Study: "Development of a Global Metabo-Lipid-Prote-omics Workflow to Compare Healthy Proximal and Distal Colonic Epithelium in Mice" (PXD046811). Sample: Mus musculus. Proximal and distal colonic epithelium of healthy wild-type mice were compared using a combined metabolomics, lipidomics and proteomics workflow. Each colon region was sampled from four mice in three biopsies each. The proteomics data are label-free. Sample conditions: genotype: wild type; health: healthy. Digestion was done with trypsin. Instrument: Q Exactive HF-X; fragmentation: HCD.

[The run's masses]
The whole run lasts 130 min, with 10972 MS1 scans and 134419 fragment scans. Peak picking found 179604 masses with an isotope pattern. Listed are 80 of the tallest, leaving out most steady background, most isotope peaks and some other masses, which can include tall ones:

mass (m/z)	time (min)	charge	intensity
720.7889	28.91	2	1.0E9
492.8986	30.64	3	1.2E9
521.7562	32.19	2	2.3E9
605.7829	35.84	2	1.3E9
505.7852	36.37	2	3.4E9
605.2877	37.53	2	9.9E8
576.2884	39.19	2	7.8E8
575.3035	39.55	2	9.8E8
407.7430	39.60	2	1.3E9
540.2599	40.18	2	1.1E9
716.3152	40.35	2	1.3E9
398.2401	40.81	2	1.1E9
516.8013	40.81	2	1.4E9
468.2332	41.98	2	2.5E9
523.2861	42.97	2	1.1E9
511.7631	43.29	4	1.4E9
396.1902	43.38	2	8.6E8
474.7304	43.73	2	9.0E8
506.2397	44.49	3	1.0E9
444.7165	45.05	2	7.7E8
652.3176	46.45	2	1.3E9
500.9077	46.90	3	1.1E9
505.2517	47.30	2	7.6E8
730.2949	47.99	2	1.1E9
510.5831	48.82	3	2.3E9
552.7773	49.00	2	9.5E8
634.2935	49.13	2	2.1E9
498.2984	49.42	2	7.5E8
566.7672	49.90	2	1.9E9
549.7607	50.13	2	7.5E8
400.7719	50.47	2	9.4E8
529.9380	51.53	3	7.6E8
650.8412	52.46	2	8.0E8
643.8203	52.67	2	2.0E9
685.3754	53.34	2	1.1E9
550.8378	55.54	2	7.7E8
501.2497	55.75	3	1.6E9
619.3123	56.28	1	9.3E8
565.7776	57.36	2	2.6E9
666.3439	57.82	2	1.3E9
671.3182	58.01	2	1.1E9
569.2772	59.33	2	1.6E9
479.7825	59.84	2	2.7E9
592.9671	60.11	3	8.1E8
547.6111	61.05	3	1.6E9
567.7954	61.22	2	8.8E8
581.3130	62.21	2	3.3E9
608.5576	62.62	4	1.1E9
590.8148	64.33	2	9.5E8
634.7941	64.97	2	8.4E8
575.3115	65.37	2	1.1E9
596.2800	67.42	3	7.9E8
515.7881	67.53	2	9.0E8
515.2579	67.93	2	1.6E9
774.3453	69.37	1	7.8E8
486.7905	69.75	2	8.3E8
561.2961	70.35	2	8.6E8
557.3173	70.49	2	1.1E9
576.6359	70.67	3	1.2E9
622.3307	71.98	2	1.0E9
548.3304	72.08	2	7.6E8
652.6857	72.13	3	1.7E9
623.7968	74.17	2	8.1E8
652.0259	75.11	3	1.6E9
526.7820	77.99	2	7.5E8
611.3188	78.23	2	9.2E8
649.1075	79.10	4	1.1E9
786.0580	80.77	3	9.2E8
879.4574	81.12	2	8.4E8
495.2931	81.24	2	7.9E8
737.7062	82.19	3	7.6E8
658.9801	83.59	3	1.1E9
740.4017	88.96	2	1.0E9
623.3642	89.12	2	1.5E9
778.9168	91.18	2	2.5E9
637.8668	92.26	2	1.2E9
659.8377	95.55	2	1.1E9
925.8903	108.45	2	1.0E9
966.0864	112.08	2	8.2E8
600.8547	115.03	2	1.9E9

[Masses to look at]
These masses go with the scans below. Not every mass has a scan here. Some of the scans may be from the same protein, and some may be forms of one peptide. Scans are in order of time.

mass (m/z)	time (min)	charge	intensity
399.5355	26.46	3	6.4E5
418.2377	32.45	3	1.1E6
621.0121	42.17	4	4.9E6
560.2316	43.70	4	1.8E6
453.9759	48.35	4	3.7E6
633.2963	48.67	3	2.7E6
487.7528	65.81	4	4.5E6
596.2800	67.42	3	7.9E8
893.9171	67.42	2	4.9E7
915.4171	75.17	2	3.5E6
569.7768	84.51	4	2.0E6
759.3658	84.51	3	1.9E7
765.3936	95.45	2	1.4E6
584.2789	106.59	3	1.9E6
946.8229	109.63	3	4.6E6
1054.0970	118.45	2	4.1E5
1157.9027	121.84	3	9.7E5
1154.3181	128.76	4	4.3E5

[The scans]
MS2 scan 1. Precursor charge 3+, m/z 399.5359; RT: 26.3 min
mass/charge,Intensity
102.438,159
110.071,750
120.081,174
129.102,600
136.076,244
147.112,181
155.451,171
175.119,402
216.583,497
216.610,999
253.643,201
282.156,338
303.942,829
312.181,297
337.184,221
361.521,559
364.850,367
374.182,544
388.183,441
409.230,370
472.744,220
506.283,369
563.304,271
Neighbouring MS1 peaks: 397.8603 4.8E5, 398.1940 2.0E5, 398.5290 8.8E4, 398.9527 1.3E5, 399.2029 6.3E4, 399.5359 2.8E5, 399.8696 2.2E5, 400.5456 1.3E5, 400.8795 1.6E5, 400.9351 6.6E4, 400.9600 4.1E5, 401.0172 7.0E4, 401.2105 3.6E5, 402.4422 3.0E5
Sequence: NPDLGHGPPHR (99%)
Annotated peaks: {"immonium H": 110.071, "y_1": 175.119, "y_4^2": 253.643, "y_5^2": 282.156, "y_2": 312.181, "y_10^3": 361.521, "y_3": 409.230, "y_4": 506.283, "y_5": 563.304}

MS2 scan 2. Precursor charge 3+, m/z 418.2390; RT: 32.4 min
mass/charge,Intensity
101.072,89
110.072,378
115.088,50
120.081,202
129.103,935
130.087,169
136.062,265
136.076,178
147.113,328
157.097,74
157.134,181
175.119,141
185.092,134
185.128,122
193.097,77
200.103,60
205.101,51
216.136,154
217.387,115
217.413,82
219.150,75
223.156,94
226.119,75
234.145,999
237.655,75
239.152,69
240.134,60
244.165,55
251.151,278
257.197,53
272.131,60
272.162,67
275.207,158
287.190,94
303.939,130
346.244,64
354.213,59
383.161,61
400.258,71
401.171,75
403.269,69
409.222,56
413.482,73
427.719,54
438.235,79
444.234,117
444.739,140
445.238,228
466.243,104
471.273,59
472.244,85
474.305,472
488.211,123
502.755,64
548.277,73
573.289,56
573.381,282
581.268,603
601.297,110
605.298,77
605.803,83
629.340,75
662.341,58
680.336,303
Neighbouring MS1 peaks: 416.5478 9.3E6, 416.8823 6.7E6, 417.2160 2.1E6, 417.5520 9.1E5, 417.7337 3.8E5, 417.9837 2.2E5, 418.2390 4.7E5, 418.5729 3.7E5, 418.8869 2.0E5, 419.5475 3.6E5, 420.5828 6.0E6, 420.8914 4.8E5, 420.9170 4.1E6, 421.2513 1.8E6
Sequence: HLSAGDVVAQKK (99%)
Annotated peaks: {"immonium Q": 101.072, "immonium H": 110.072, "y_1-H2O": 129.103, "y_1-NH3": 130.087, "y_1": 147.113, "a_2": 223.156, "y_4^2": 237.655, "b_2": 251.151, "y_2-H2O": 257.197, "internal-LSA": 272.162, "y_2": 275.207, "y_5^2": 287.190, "y_3": 403.269, "b_4": 409.222, "b_5": 466.243, "y_4": 474.305, "y_5": 573.381, "b_6": 581.268, "b_7": 680.336}

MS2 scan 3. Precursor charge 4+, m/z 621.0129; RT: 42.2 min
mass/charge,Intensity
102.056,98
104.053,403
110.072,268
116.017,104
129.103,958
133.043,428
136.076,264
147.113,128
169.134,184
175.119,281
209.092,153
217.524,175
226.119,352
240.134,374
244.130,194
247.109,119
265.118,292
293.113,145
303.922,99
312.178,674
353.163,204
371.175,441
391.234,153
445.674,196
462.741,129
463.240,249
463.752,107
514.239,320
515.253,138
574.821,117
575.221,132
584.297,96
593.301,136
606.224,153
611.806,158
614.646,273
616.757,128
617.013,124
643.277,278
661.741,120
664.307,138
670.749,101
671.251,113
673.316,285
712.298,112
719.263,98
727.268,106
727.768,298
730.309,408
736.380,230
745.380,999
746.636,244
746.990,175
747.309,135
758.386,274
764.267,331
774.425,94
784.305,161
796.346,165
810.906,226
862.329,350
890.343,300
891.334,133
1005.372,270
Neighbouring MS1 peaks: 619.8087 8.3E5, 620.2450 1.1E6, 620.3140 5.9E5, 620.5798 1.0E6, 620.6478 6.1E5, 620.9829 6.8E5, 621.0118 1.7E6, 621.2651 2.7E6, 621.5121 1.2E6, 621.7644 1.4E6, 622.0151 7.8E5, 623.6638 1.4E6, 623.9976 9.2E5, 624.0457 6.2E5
Sequence: DKTLYHPVSGSC[Carbamidomethyl]MDC[Carbamidomethyl]SESDHR (99%)
Annotated peaks: {"immonium E": 102.056, "immonium M": 104.053, "immonium H": 110.072, "immonium C(cam)": 133.043, "immonium Y": 136.076, "y_1": 175.119, "b_2-H2O": 226.119, "b_2": 244.130, "y_2": 312.178, "y_7^2": 445.674, "y_4": 514.239, "y_15^3": 575.221, "b_11-H2O^2": 584.297, "b_11^2": 593.301, "parent-NH3^4": 616.757, "parent-NH3^4 M+1": 617.013, "y_5": 643.277, "b_12-H2O^2": 664.307, "b_12^2": 673.316, "y_6-H2O": 712.298, "y_6": 730.309, "y_19^3": 746.636, "b_6": 758.386, "y_13^2": 764.267, "b_14^2": 796.346, "y_15^2": 862.329, "y_7": 890.343, "y_8": 1005.372}

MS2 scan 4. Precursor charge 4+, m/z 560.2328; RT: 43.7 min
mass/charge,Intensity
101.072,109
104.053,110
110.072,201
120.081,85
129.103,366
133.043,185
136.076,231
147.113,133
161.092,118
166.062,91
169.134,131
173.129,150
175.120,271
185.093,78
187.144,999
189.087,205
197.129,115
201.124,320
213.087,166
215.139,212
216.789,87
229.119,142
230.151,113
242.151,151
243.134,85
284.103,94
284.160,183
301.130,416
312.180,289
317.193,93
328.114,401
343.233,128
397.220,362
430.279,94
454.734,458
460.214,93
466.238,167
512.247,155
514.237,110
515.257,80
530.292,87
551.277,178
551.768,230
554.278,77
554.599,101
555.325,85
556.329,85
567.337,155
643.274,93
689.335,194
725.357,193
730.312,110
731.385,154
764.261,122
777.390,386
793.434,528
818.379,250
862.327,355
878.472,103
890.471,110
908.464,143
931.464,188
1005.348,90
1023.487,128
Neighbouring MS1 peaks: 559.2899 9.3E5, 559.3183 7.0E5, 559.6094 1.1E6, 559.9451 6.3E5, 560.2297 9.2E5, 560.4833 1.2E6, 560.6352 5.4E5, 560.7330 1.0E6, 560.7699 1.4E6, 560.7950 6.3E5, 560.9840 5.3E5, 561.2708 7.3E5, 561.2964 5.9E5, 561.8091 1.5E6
Against scan 3, the neutral mass is about 243.12 Da lighter. The peaks in common include scan 3's y_1, y_2, y_4, y_5, y_6, y_13^2 and y_15^2. Shifted by that mass: scan 3's b_6 to 515.257 (b_4 here).
Sequence: TLYHPVSGSC[Carbamidomethyl]MDC[Carbamidomethyl]SESDHR (90%)
Annotated peaks: {"immonium M": 104.053, "immonium H": 110.072, "immonium C(cam)": 133.043, "immonium Y": 136.076, "y_1": 175.120, "a_2": 187.144, "b_2-H2O": 197.129, "b_2": 215.139, "internal-PVS": 284.160, "y_2": 312.180, "y_4": 514.237, "b_4": 515.257, "y_5": 643.274, "y_6": 730.312, "y_13^2": 764.261, "y_15^2": 862.327}

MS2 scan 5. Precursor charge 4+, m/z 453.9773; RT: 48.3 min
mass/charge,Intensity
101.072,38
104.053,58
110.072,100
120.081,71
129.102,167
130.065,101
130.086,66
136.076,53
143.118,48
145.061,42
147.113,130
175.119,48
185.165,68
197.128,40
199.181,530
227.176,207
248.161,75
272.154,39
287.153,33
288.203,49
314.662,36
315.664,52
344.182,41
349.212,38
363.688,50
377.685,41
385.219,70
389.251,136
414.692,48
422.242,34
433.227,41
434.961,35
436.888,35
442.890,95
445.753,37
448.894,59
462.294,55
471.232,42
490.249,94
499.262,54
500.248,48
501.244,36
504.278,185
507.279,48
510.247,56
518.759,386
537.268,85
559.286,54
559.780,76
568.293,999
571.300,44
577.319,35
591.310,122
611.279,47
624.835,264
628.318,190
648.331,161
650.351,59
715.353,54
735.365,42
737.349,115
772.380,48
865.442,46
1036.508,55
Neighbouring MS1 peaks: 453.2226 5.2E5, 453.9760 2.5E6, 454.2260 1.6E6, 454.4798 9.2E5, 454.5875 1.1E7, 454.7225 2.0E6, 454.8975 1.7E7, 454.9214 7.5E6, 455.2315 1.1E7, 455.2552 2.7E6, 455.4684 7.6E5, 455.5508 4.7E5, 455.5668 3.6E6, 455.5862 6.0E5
Sequence: NPVHN[Deamidated]GHALLMQDTHK (70%) / N[Deamidated]PVHNGHALLMQDTHK (20%)
The doubt is over which residue is modified.
Annotated peaks under the best match: {"immonium Q": 101.072, "immonium M": 104.053, "immonium H": 110.072, "y_1-H2O": 129.102, "y_1-NH3": 130.086, "y_1": 147.113, "y_5^2": 314.662, "y_3": 385.219, "b_8^2": 414.692, "b_9^2": 471.232, "y_4": 500.248, "y_5-NH3": 611.279, "b_12-H2O^2": 648.331}

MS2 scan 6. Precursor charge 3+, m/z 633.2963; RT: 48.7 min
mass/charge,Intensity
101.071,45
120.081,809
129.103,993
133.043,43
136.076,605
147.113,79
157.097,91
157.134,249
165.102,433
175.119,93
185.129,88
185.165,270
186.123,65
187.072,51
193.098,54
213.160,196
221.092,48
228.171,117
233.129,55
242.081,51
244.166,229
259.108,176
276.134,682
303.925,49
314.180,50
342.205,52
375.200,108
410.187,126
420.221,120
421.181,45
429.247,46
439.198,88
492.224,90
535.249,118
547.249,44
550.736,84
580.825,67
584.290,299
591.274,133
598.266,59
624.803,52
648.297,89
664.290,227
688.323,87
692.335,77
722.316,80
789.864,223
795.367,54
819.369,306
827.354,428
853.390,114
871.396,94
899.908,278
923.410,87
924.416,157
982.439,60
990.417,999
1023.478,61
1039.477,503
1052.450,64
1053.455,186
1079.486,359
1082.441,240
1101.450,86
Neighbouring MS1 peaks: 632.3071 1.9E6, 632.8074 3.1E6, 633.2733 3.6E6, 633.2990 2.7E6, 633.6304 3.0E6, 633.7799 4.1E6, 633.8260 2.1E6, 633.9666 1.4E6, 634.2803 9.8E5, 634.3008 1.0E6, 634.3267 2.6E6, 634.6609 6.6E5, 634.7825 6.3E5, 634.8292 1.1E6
Sequence: VGYGEQGKPYPMTDAER (99%)
Annotated peaks: {"immonium Q": 101.071, "a_2": 129.103, "immonium Y": 136.076, "b_2": 157.097, "y_1": 175.119, "y_3": 375.200, "y_7^2": 410.187, "y_5": 591.274, "y_12-NH3^2": 688.323, "y_6": 722.316, "y_14^2": 789.864, "y_7": 819.369, "b_16-H2O^2": 853.390, "y_15^2": 871.396, "y_16^2": 899.908, "y_8": 982.439, "y_9": 1079.486}
Probably co-isolated: FQYYEDTSGR/2 at m/z 633.28, with b_2 276.134, y_4 420.221, b_3 439.198, y_5 535.249, y_6 664.290, y_7 827.354, y_8 990.417

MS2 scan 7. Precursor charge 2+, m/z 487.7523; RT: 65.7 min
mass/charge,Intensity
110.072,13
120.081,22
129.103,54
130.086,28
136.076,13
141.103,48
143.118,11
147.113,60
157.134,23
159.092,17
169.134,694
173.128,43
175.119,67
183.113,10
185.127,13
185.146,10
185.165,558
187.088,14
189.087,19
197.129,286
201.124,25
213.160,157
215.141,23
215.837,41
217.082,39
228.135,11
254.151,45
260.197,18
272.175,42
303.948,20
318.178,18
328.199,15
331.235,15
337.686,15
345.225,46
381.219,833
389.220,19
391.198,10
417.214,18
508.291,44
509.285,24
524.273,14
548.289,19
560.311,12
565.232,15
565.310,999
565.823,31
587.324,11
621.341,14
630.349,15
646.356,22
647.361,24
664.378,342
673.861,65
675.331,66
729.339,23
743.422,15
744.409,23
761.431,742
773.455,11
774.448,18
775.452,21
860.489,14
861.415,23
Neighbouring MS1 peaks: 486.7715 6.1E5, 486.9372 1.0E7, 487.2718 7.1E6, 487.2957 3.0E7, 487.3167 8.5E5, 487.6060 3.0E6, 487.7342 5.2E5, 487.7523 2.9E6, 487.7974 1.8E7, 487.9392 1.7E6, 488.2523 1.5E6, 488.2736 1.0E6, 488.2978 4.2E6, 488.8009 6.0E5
Sequence: LWDLENGK (90%)
Annotated peaks: {"y_1-H2O": 129.103, "y_1-NH3": 130.086, "y_1": 147.113, "immonium W": 159.092, "a_2": 272.175, "y_3": 318.178, "y_5": 560.311, "y_6": 675.331, "y_7": 861.415}
Probably co-isolated: LVPVGYGIR/2 at m/z 487.30, with y_1 175.119, b_2 213.160, y_3 345.225, y_4 508.291, y_5 565.310, y_6 664.378, y_7 761.431

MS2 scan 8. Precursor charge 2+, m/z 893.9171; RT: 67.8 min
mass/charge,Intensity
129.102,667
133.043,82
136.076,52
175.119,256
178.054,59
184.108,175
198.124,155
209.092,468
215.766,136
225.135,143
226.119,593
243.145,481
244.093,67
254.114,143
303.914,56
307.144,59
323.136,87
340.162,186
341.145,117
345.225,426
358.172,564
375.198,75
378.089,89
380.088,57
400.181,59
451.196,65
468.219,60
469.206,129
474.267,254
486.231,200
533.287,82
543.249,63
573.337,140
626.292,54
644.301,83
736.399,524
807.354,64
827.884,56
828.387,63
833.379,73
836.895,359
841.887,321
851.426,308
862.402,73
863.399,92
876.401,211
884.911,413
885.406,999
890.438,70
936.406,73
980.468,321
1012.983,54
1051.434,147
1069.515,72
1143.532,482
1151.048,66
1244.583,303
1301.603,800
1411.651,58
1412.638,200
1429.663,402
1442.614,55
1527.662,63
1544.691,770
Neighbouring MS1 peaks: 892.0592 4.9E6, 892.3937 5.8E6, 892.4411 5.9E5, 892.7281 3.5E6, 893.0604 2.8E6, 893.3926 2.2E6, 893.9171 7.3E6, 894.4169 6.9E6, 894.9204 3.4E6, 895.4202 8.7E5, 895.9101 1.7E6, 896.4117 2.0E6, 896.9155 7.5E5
Sequence: NKDQGTYEDYVEGLR (99%)
Annotated peaks: {"immonium Y": 136.076, "y_1": 175.119, "b_2-H2O": 225.135, "b_2-NH3": 226.119, "b_2": 243.145, "internal-DQ": 244.093, "b_3-H2O": 340.162, "b_3-NH3": 341.145, "y_3": 345.225, "b_3": 358.172, "b_4-H2O": 468.219, "b_4-NH3": 469.206, "y_4": 474.267, "b_4": 486.231, "b_5": 543.249, "y_5": 573.337, "b_6-H2O": 626.292, "b_6": 644.301, "y_6": 736.399, "y_14-H2O^2": 827.884, "y_14-NH3^2": 828.387, "y_14^2": 836.895, "y_7": 851.426, "parent-H2O^2": 884.911, "parent-NH3^2": 885.406, "b_8": 936.406, "y_8": 980.468, "b_9": 1051.434, "y_9": 1143.532, "y_10": 1244.583, "y_11": 1301.603, "y_12-H2O": 1411.651, "y_12-NH3": 1412.638, "y_12": 1429.663, "b_12": 1442.614, "y_13-NH3": 1527.662, "y_13": 1544.691}

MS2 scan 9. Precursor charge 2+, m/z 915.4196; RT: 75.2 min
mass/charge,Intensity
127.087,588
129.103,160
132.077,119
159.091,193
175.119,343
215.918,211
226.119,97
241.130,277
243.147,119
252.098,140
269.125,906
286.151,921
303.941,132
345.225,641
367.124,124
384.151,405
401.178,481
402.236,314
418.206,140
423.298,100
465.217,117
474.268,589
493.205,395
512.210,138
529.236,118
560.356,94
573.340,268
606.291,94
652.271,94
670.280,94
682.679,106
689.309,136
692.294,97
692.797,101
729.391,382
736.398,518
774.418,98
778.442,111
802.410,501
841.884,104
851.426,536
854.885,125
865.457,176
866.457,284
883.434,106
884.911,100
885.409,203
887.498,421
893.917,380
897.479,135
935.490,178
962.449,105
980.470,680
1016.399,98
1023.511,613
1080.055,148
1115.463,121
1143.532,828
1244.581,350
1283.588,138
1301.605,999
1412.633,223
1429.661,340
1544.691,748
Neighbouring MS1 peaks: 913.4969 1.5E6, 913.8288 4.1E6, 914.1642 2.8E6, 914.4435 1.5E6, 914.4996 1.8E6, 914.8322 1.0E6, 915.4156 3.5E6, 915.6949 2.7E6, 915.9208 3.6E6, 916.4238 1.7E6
Relative to scan 8, this peptide measures about 43.00 Da heavier. Shared peaks include scan 8's y_6, y_7, y_8, y_9, y_10, y_11, y_12 and y_13. Shifted by that mass: scan 8's b_2 to 286.151, b_3 to 401.178, b_4 to 529.236.
Sequence: NK[Carbamyl]DQGTYEDYVEGLR (75%) / [Carbamyl]-NKDQGTYEDYVEGLR (15%)
The doubt is over which residue is modified.
Annotated peaks under the best match: {"y_1": 175.119, "b_2-NH3": 269.125, "b_2": 286.151, "y_3": 345.225, "b_3-NH3": 384.151, "b_3": 401.178, "y_4": 474.268, "b_4-NH3": 512.210, "b_4": 529.236, "y_5": 573.340, "b_6-NH3": 670.280, "y_6": 736.398, "y_7": 851.426, "y_8": 980.470, "y_9": 1143.532, "y_10": 1244.581, "y_11-H2O": 1283.588, "y_11": 1301.605, "y_12-NH3": 1412.633, "y_12": 1429.661, "y_13": 1544.691}

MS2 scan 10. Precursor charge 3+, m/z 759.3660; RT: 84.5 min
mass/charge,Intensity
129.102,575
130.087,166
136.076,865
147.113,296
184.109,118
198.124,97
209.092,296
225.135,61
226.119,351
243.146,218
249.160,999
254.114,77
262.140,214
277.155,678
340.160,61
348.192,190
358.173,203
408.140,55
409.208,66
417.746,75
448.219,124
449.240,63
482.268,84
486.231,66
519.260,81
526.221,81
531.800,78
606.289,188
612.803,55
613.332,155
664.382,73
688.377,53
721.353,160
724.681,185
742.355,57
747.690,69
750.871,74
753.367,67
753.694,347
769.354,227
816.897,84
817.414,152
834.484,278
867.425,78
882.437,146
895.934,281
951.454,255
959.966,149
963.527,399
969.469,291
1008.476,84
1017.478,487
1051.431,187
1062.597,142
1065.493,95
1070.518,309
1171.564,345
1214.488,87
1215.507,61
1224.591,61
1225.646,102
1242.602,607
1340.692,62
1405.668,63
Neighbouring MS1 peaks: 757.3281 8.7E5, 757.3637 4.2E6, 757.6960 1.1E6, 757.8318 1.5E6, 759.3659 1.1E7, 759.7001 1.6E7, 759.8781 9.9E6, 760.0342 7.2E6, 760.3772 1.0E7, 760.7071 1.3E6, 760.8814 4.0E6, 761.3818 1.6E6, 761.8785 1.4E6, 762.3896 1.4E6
Against scan 8, this peptide measures about 489.26 Da heavier. The peaks in common include scan 8's b_2, b_3, b_4 and b_9. Shifted by that mass: scan 8's y_1 to 664.382 (y_5 here), y_3 to 834.484 (y_7 here), y_4 to 963.527 (y_8 here), y_5 to 1062.597 (y_9 here), y_7 to 1340.692 (y_11 here).
Sequence: NKDQGTYEDYVEGLRVFDK (99%)
Annotated peaks: {"y_1-H2O": 129.102, "y_1-NH3": 130.087, "immonium Y": 136.076, "y_1": 147.113, "b_2-H2O": 225.135, "b_2-NH3": 226.119, "b_2": 243.146, "y_2": 262.140, "b_3-H2O": 340.160, "b_3": 358.173, "internal-YED": 408.140, "y_3": 409.208, "y_7^2": 417.746, "y_8^2": 482.268, "b_4": 486.231, "b_9^2": 526.221, "y_9^2": 531.800, "y_10^2": 613.332, "y_5": 664.382, "y_18^3": 721.353, "parent-H2O^3": 753.367, "parent-NH3^3": 753.694, "y_13^2": 816.897, "y_7": 834.484, "y_14^2": 867.425, "y_15^2": 895.934, "y_16-NH3^2": 951.454, "y_16^2": 959.966, "y_8": 963.527, "y_17-H2O^2": 1008.476, "y_17^2": 1017.478, "b_9": 1051.431, "y_9": 1062.597, "b_18^2": 1065.493, "b_10": 1214.488, "y_11": 1340.692}
Probably co-isolated: LYATTSLYSAWDK/2 at m/z 759.88, with b_2 277.155, b_3 348.192, y_3 448.219, b_4 449.240, y_4 519.260, y_5 606.289, y_6 769.354, y_7 882.437, y_8 969.469, y_9 1070.518, y_10 1171.564, y_11 1242.602, y_12 1405.668

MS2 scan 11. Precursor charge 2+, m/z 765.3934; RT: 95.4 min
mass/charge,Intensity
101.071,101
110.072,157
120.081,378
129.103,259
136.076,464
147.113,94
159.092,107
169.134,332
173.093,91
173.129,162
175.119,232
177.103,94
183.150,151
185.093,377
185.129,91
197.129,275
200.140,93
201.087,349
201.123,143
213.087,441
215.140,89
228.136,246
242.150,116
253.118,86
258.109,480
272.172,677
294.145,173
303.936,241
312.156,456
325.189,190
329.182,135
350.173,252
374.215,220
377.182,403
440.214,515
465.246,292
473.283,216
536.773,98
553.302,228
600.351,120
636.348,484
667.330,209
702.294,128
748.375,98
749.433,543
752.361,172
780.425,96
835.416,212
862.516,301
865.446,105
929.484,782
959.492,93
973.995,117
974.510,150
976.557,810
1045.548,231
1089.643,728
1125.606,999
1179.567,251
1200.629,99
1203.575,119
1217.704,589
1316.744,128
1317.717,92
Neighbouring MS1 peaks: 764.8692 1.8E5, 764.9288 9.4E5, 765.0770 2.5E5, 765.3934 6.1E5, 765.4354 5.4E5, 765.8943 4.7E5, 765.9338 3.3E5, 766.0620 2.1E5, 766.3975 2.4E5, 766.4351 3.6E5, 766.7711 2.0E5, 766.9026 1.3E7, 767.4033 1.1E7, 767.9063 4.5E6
Sequence: AEGFPVPTIEWQR (90%)
Annotated peaks: {"immonium Q": 101.071, "immonium F": 120.081, "immonium W": 159.092, "a_2": 173.093, "y_1": 175.119, "b_2": 201.087, "b_3": 258.109, "y_7^2": 465.246, "y_7": 929.484, "y_9": 1125.606}
Probably co-isolated: DPVQLNLLYVQAR/2 at m/z 764.93, with b_2 213.087, b_3 312.156, y_3 374.215, b_4 440.214, y_4 473.283, b_5 553.302, y_5 636.348, y_6 749.433, b_7 780.425, y_7 862.516, y_8 976.557, y_9 1089.643, y_10 1217.704

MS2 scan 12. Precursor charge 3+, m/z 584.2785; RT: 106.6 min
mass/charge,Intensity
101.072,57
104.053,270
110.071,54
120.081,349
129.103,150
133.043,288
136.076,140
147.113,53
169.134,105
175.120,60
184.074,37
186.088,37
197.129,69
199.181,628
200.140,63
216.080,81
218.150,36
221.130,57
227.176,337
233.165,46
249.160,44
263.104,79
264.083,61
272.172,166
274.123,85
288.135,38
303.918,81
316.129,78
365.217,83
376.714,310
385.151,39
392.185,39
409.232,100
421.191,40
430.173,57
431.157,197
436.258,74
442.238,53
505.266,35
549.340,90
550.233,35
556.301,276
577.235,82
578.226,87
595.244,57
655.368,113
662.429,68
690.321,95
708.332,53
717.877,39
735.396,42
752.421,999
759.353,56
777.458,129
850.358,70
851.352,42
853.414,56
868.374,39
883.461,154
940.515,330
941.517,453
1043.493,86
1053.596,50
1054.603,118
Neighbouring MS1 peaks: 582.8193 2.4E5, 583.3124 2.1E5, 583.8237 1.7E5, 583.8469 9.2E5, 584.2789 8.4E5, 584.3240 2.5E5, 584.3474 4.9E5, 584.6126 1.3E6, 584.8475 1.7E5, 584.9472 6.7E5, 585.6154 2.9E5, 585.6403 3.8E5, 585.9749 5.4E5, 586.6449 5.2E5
Sequence: QGFDFLC[Carbamidomethyl]MPVFHPR (99%)
Annotated peaks: {"a_1": 101.072, "immonium M": 104.053, "immonium H": 110.071, "immonium F": 120.081, "immonium C(cam)": 133.043, "internal-PV-CO": 169.134, "y_1": 175.120, "b_2": 186.088, "internal-PV": 197.129, "internal-FD": 263.104, "y_2": 272.172, "internal-LC[Carbamidomethyl]": 274.123, "b_3-NH3": 316.129, "y_6^2": 376.714, "y_3": 409.232, "internal-FLC[Carbamidomethyl]": 421.191, "b_4-H2O": 430.173, "b_4-NH3": 431.157, "y_7^2": 442.238, "y_4": 556.301, "b_5-H2O": 577.235, "b_5-NH3": 578.226, "y_5": 655.368, "b_6-H2O": 690.321, "b_6": 708.332, "y_6-NH3": 735.396, "y_6": 752.421, "b_7-H2O": 850.358, "b_7": 868.374, "y_7": 883.461, "y_8": 1043.493}
Probably co-isolated: ILYDILAFAK/2 at m/z 583.85, with y_1 147.113, y_2 218.150, b_2 227.176, y_3 365.217, y_4 436.258, b_4 505.266, y_5 549.340, y_6 662.429, y_8 940.515, y_9 1053.596

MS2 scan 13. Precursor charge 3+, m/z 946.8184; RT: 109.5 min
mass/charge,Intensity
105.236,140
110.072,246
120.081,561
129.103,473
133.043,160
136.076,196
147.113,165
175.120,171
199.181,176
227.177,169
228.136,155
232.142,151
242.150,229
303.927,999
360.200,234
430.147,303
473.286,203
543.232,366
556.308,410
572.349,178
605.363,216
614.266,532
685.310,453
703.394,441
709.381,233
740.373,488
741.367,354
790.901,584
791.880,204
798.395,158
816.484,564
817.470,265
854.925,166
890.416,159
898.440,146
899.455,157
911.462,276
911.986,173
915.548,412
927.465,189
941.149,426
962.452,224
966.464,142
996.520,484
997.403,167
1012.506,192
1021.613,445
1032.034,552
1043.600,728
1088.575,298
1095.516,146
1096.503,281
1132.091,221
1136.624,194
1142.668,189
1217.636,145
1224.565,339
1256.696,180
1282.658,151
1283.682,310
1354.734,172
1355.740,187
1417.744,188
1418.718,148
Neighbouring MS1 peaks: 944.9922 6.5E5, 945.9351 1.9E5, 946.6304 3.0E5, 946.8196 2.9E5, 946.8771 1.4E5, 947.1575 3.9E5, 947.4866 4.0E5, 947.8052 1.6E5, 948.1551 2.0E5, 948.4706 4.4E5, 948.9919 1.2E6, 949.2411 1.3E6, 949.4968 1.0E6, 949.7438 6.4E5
Sequence: C[Pyro-carbamidomethyl]LLDRVPEEEKETNVQVLMVLGAGR (65%)
Annotated peaks: {"y_1": 175.120, "y_2": 232.142, "internal-LGA": 242.150, "y_4": 360.200, "y_5": 473.286, "y_6": 572.349, "y_7": 703.394, "b_6": 740.373, "b_13^2": 791.880, "y_8": 816.484, "b_15^2": 898.440, "y_9": 915.548, "parent-NH3^3": 941.149, "b_16^2": 962.452, "b_8": 966.464, "y_10": 1043.600, "b_9": 1095.516, "y_11": 1142.668, "b_10": 1224.565, "y_12": 1256.696, "y_23-H2O^2": 1282.658}

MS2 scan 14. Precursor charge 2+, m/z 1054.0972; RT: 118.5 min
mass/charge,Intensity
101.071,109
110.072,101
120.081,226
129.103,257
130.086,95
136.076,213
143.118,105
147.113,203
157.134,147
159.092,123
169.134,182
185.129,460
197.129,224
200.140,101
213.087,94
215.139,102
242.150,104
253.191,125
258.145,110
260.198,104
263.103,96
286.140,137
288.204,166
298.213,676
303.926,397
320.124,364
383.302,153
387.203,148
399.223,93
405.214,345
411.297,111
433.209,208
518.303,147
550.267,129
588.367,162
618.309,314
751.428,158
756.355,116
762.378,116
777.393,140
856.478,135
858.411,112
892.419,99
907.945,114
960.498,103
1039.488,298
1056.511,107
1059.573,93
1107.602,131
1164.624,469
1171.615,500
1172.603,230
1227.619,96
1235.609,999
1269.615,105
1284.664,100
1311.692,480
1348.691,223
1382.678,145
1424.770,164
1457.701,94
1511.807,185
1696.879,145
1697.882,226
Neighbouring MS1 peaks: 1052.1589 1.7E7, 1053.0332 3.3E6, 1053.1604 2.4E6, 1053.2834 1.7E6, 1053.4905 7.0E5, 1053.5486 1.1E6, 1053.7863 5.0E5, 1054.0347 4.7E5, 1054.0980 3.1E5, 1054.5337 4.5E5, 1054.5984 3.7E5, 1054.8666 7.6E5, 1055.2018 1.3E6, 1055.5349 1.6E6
Sequence: LALIGQSLFGQEVYSQLLK (99%)
Annotated peaks: {"immonium Q": 101.071, "immonium F": 120.081, "y_1-H2O": 129.103, "y_1-NH3": 130.086, "immonium Y": 136.076, "y_1": 147.113, "a_2": 157.134, "b_2": 185.129, "y_2": 260.198, "b_3": 298.213, "a_4": 383.302, "internal-SLFG": 405.214, "b_4": 411.297, "y_5": 588.367, "y_6": 751.428, "y_9": 1107.602, "y_10": 1164.624, "y_11": 1311.692, "y_12": 1424.770, "y_13": 1511.807, "y_15": 1696.879, "y_15 M+1": 1697.882}

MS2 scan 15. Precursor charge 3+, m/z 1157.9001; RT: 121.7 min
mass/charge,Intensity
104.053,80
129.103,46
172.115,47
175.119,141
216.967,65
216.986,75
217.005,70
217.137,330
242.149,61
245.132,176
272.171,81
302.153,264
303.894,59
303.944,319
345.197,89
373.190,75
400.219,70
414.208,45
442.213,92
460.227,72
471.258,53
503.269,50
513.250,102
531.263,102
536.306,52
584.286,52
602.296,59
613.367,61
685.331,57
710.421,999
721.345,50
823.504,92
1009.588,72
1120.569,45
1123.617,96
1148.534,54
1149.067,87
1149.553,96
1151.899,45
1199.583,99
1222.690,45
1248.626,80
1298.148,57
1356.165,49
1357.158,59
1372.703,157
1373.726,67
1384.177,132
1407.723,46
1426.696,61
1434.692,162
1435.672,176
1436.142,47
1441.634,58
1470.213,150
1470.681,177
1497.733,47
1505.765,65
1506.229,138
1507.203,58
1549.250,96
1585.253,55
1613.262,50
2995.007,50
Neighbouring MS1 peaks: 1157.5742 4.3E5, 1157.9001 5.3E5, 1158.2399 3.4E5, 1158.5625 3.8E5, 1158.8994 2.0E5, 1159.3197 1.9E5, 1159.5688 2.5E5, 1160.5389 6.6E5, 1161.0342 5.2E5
Sequence: MLGASAATGDVVTFLDSHC[Carbamidomethyl]EANVNWLPPLLDR with an M+2 precursor (99%)
Annotated peaks: {"immonium M": 104.053, "y_1": 175.119, "a_2": 217.137, "internal-LGA": 242.149, "b_2": 245.132, "b_3": 302.153, "a_4": 345.197, "b_4": 373.190, "b_5-H2O": 442.213, "b_5": 460.227, "b_6-H2O": 513.250, "b_6": 531.263, "internal-PPLLD": 536.306, "b_7-H2O": 584.286, "b_7": 602.296, "y_5": 613.367, "b_8-H2O": 685.331, "y_6": 710.421, "y_7": 823.504, "y_8": 1009.588, "y_9": 1123.617, "y_10": 1222.690, "y_21^2": 1248.626, "y_22^2": 1298.148, "y_24^2": 1384.177, "y_25^2": 1434.692, "y_26^2": 1470.213, "y_27^2": 1505.765, "y_28^2": 1549.250, "y_30^2": 1613.262}

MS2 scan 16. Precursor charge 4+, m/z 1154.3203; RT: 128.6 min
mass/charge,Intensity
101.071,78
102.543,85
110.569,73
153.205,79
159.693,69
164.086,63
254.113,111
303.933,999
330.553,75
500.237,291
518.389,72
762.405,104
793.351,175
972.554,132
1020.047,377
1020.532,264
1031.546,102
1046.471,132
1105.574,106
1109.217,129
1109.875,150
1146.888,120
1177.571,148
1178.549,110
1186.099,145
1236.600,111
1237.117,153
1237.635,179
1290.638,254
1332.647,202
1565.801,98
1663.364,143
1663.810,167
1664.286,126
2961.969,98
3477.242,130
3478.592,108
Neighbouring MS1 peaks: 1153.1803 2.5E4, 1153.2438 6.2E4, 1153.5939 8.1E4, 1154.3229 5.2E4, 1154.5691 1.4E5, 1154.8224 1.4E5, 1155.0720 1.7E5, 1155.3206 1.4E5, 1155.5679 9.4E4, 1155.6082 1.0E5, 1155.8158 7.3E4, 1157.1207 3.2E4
Sequence: no confident match

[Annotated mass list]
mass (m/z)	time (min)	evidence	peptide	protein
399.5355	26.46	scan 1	NPDLGHGPPHR	Papln
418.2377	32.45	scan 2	HLSAGDVVAQKK	Galnt10
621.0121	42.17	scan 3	DKTLYHPVSGSC[Carbamidomethyl]MDC[Carbamidomethyl]SESDHR	Galnt10
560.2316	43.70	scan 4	TLYHPVSGSC[Carbamidomethyl]MDC[Carbamidomethyl]SESDHR	Galnt10
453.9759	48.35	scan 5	NPVHN[Deamidated]GHALLMQDTHK (site uncertain)	Papss1
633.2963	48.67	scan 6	VGYGEQGKPYPMTDAER	Galnt10
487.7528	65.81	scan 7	LWDLENGK	Skic8
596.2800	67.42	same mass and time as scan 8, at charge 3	NKDQGTYEDYVEGLR	Myl6
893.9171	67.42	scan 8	NKDQGTYEDYVEGLR	Myl6
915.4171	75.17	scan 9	NK[Carbamyl]DQGTYEDYVEGLR (site uncertain)	Myl6
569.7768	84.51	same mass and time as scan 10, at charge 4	NKDQGTYEDYVEGLRVFDK	Myl6
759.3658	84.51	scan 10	NKDQGTYEDYVEGLRVFDK	Myl6
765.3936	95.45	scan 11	AEGFPVPTIEWQR	Papln
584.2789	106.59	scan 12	QGFDFLC[Carbamidomethyl]MPVFHPR	Prmt5
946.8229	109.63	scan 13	C[Pyro-carbamidomethyl]LLDRVPEEEKETNVQVLMVLGAGR (uncertain)	Prmt5, if the peptide is right
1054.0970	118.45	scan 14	LALIGQSLFGQEVYSQLLK	Aldh1l2
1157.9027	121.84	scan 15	MLGASAATGDVVTFLDSHC[Carbamidomethyl]EANVNWLPPLLDR with an M+2 precursor	Galnt10
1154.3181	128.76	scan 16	unknown	-

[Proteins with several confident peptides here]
- Scans 1 and 11: 2 peptides of Papilin (Papln, Q9EPX2). These scans cover residues 1010-1020 and 1067-1079 of its 1280 residues.
- Scans 2, 3, 4, 6 and 15: 5 peptides of Polypeptide N-acetylgalactosaminyltransferase 10 (Galnt10, Q6P9S7). These scans cover residues 87-103, 222-253, 414-425 and 552-572 of its 603 residues.
- Scans 8, 9 and 10: 2 peptides of Myosin light polypeptide 6 (Myl6, Q60605). These scans cover residues 80-98 of its 151 residues.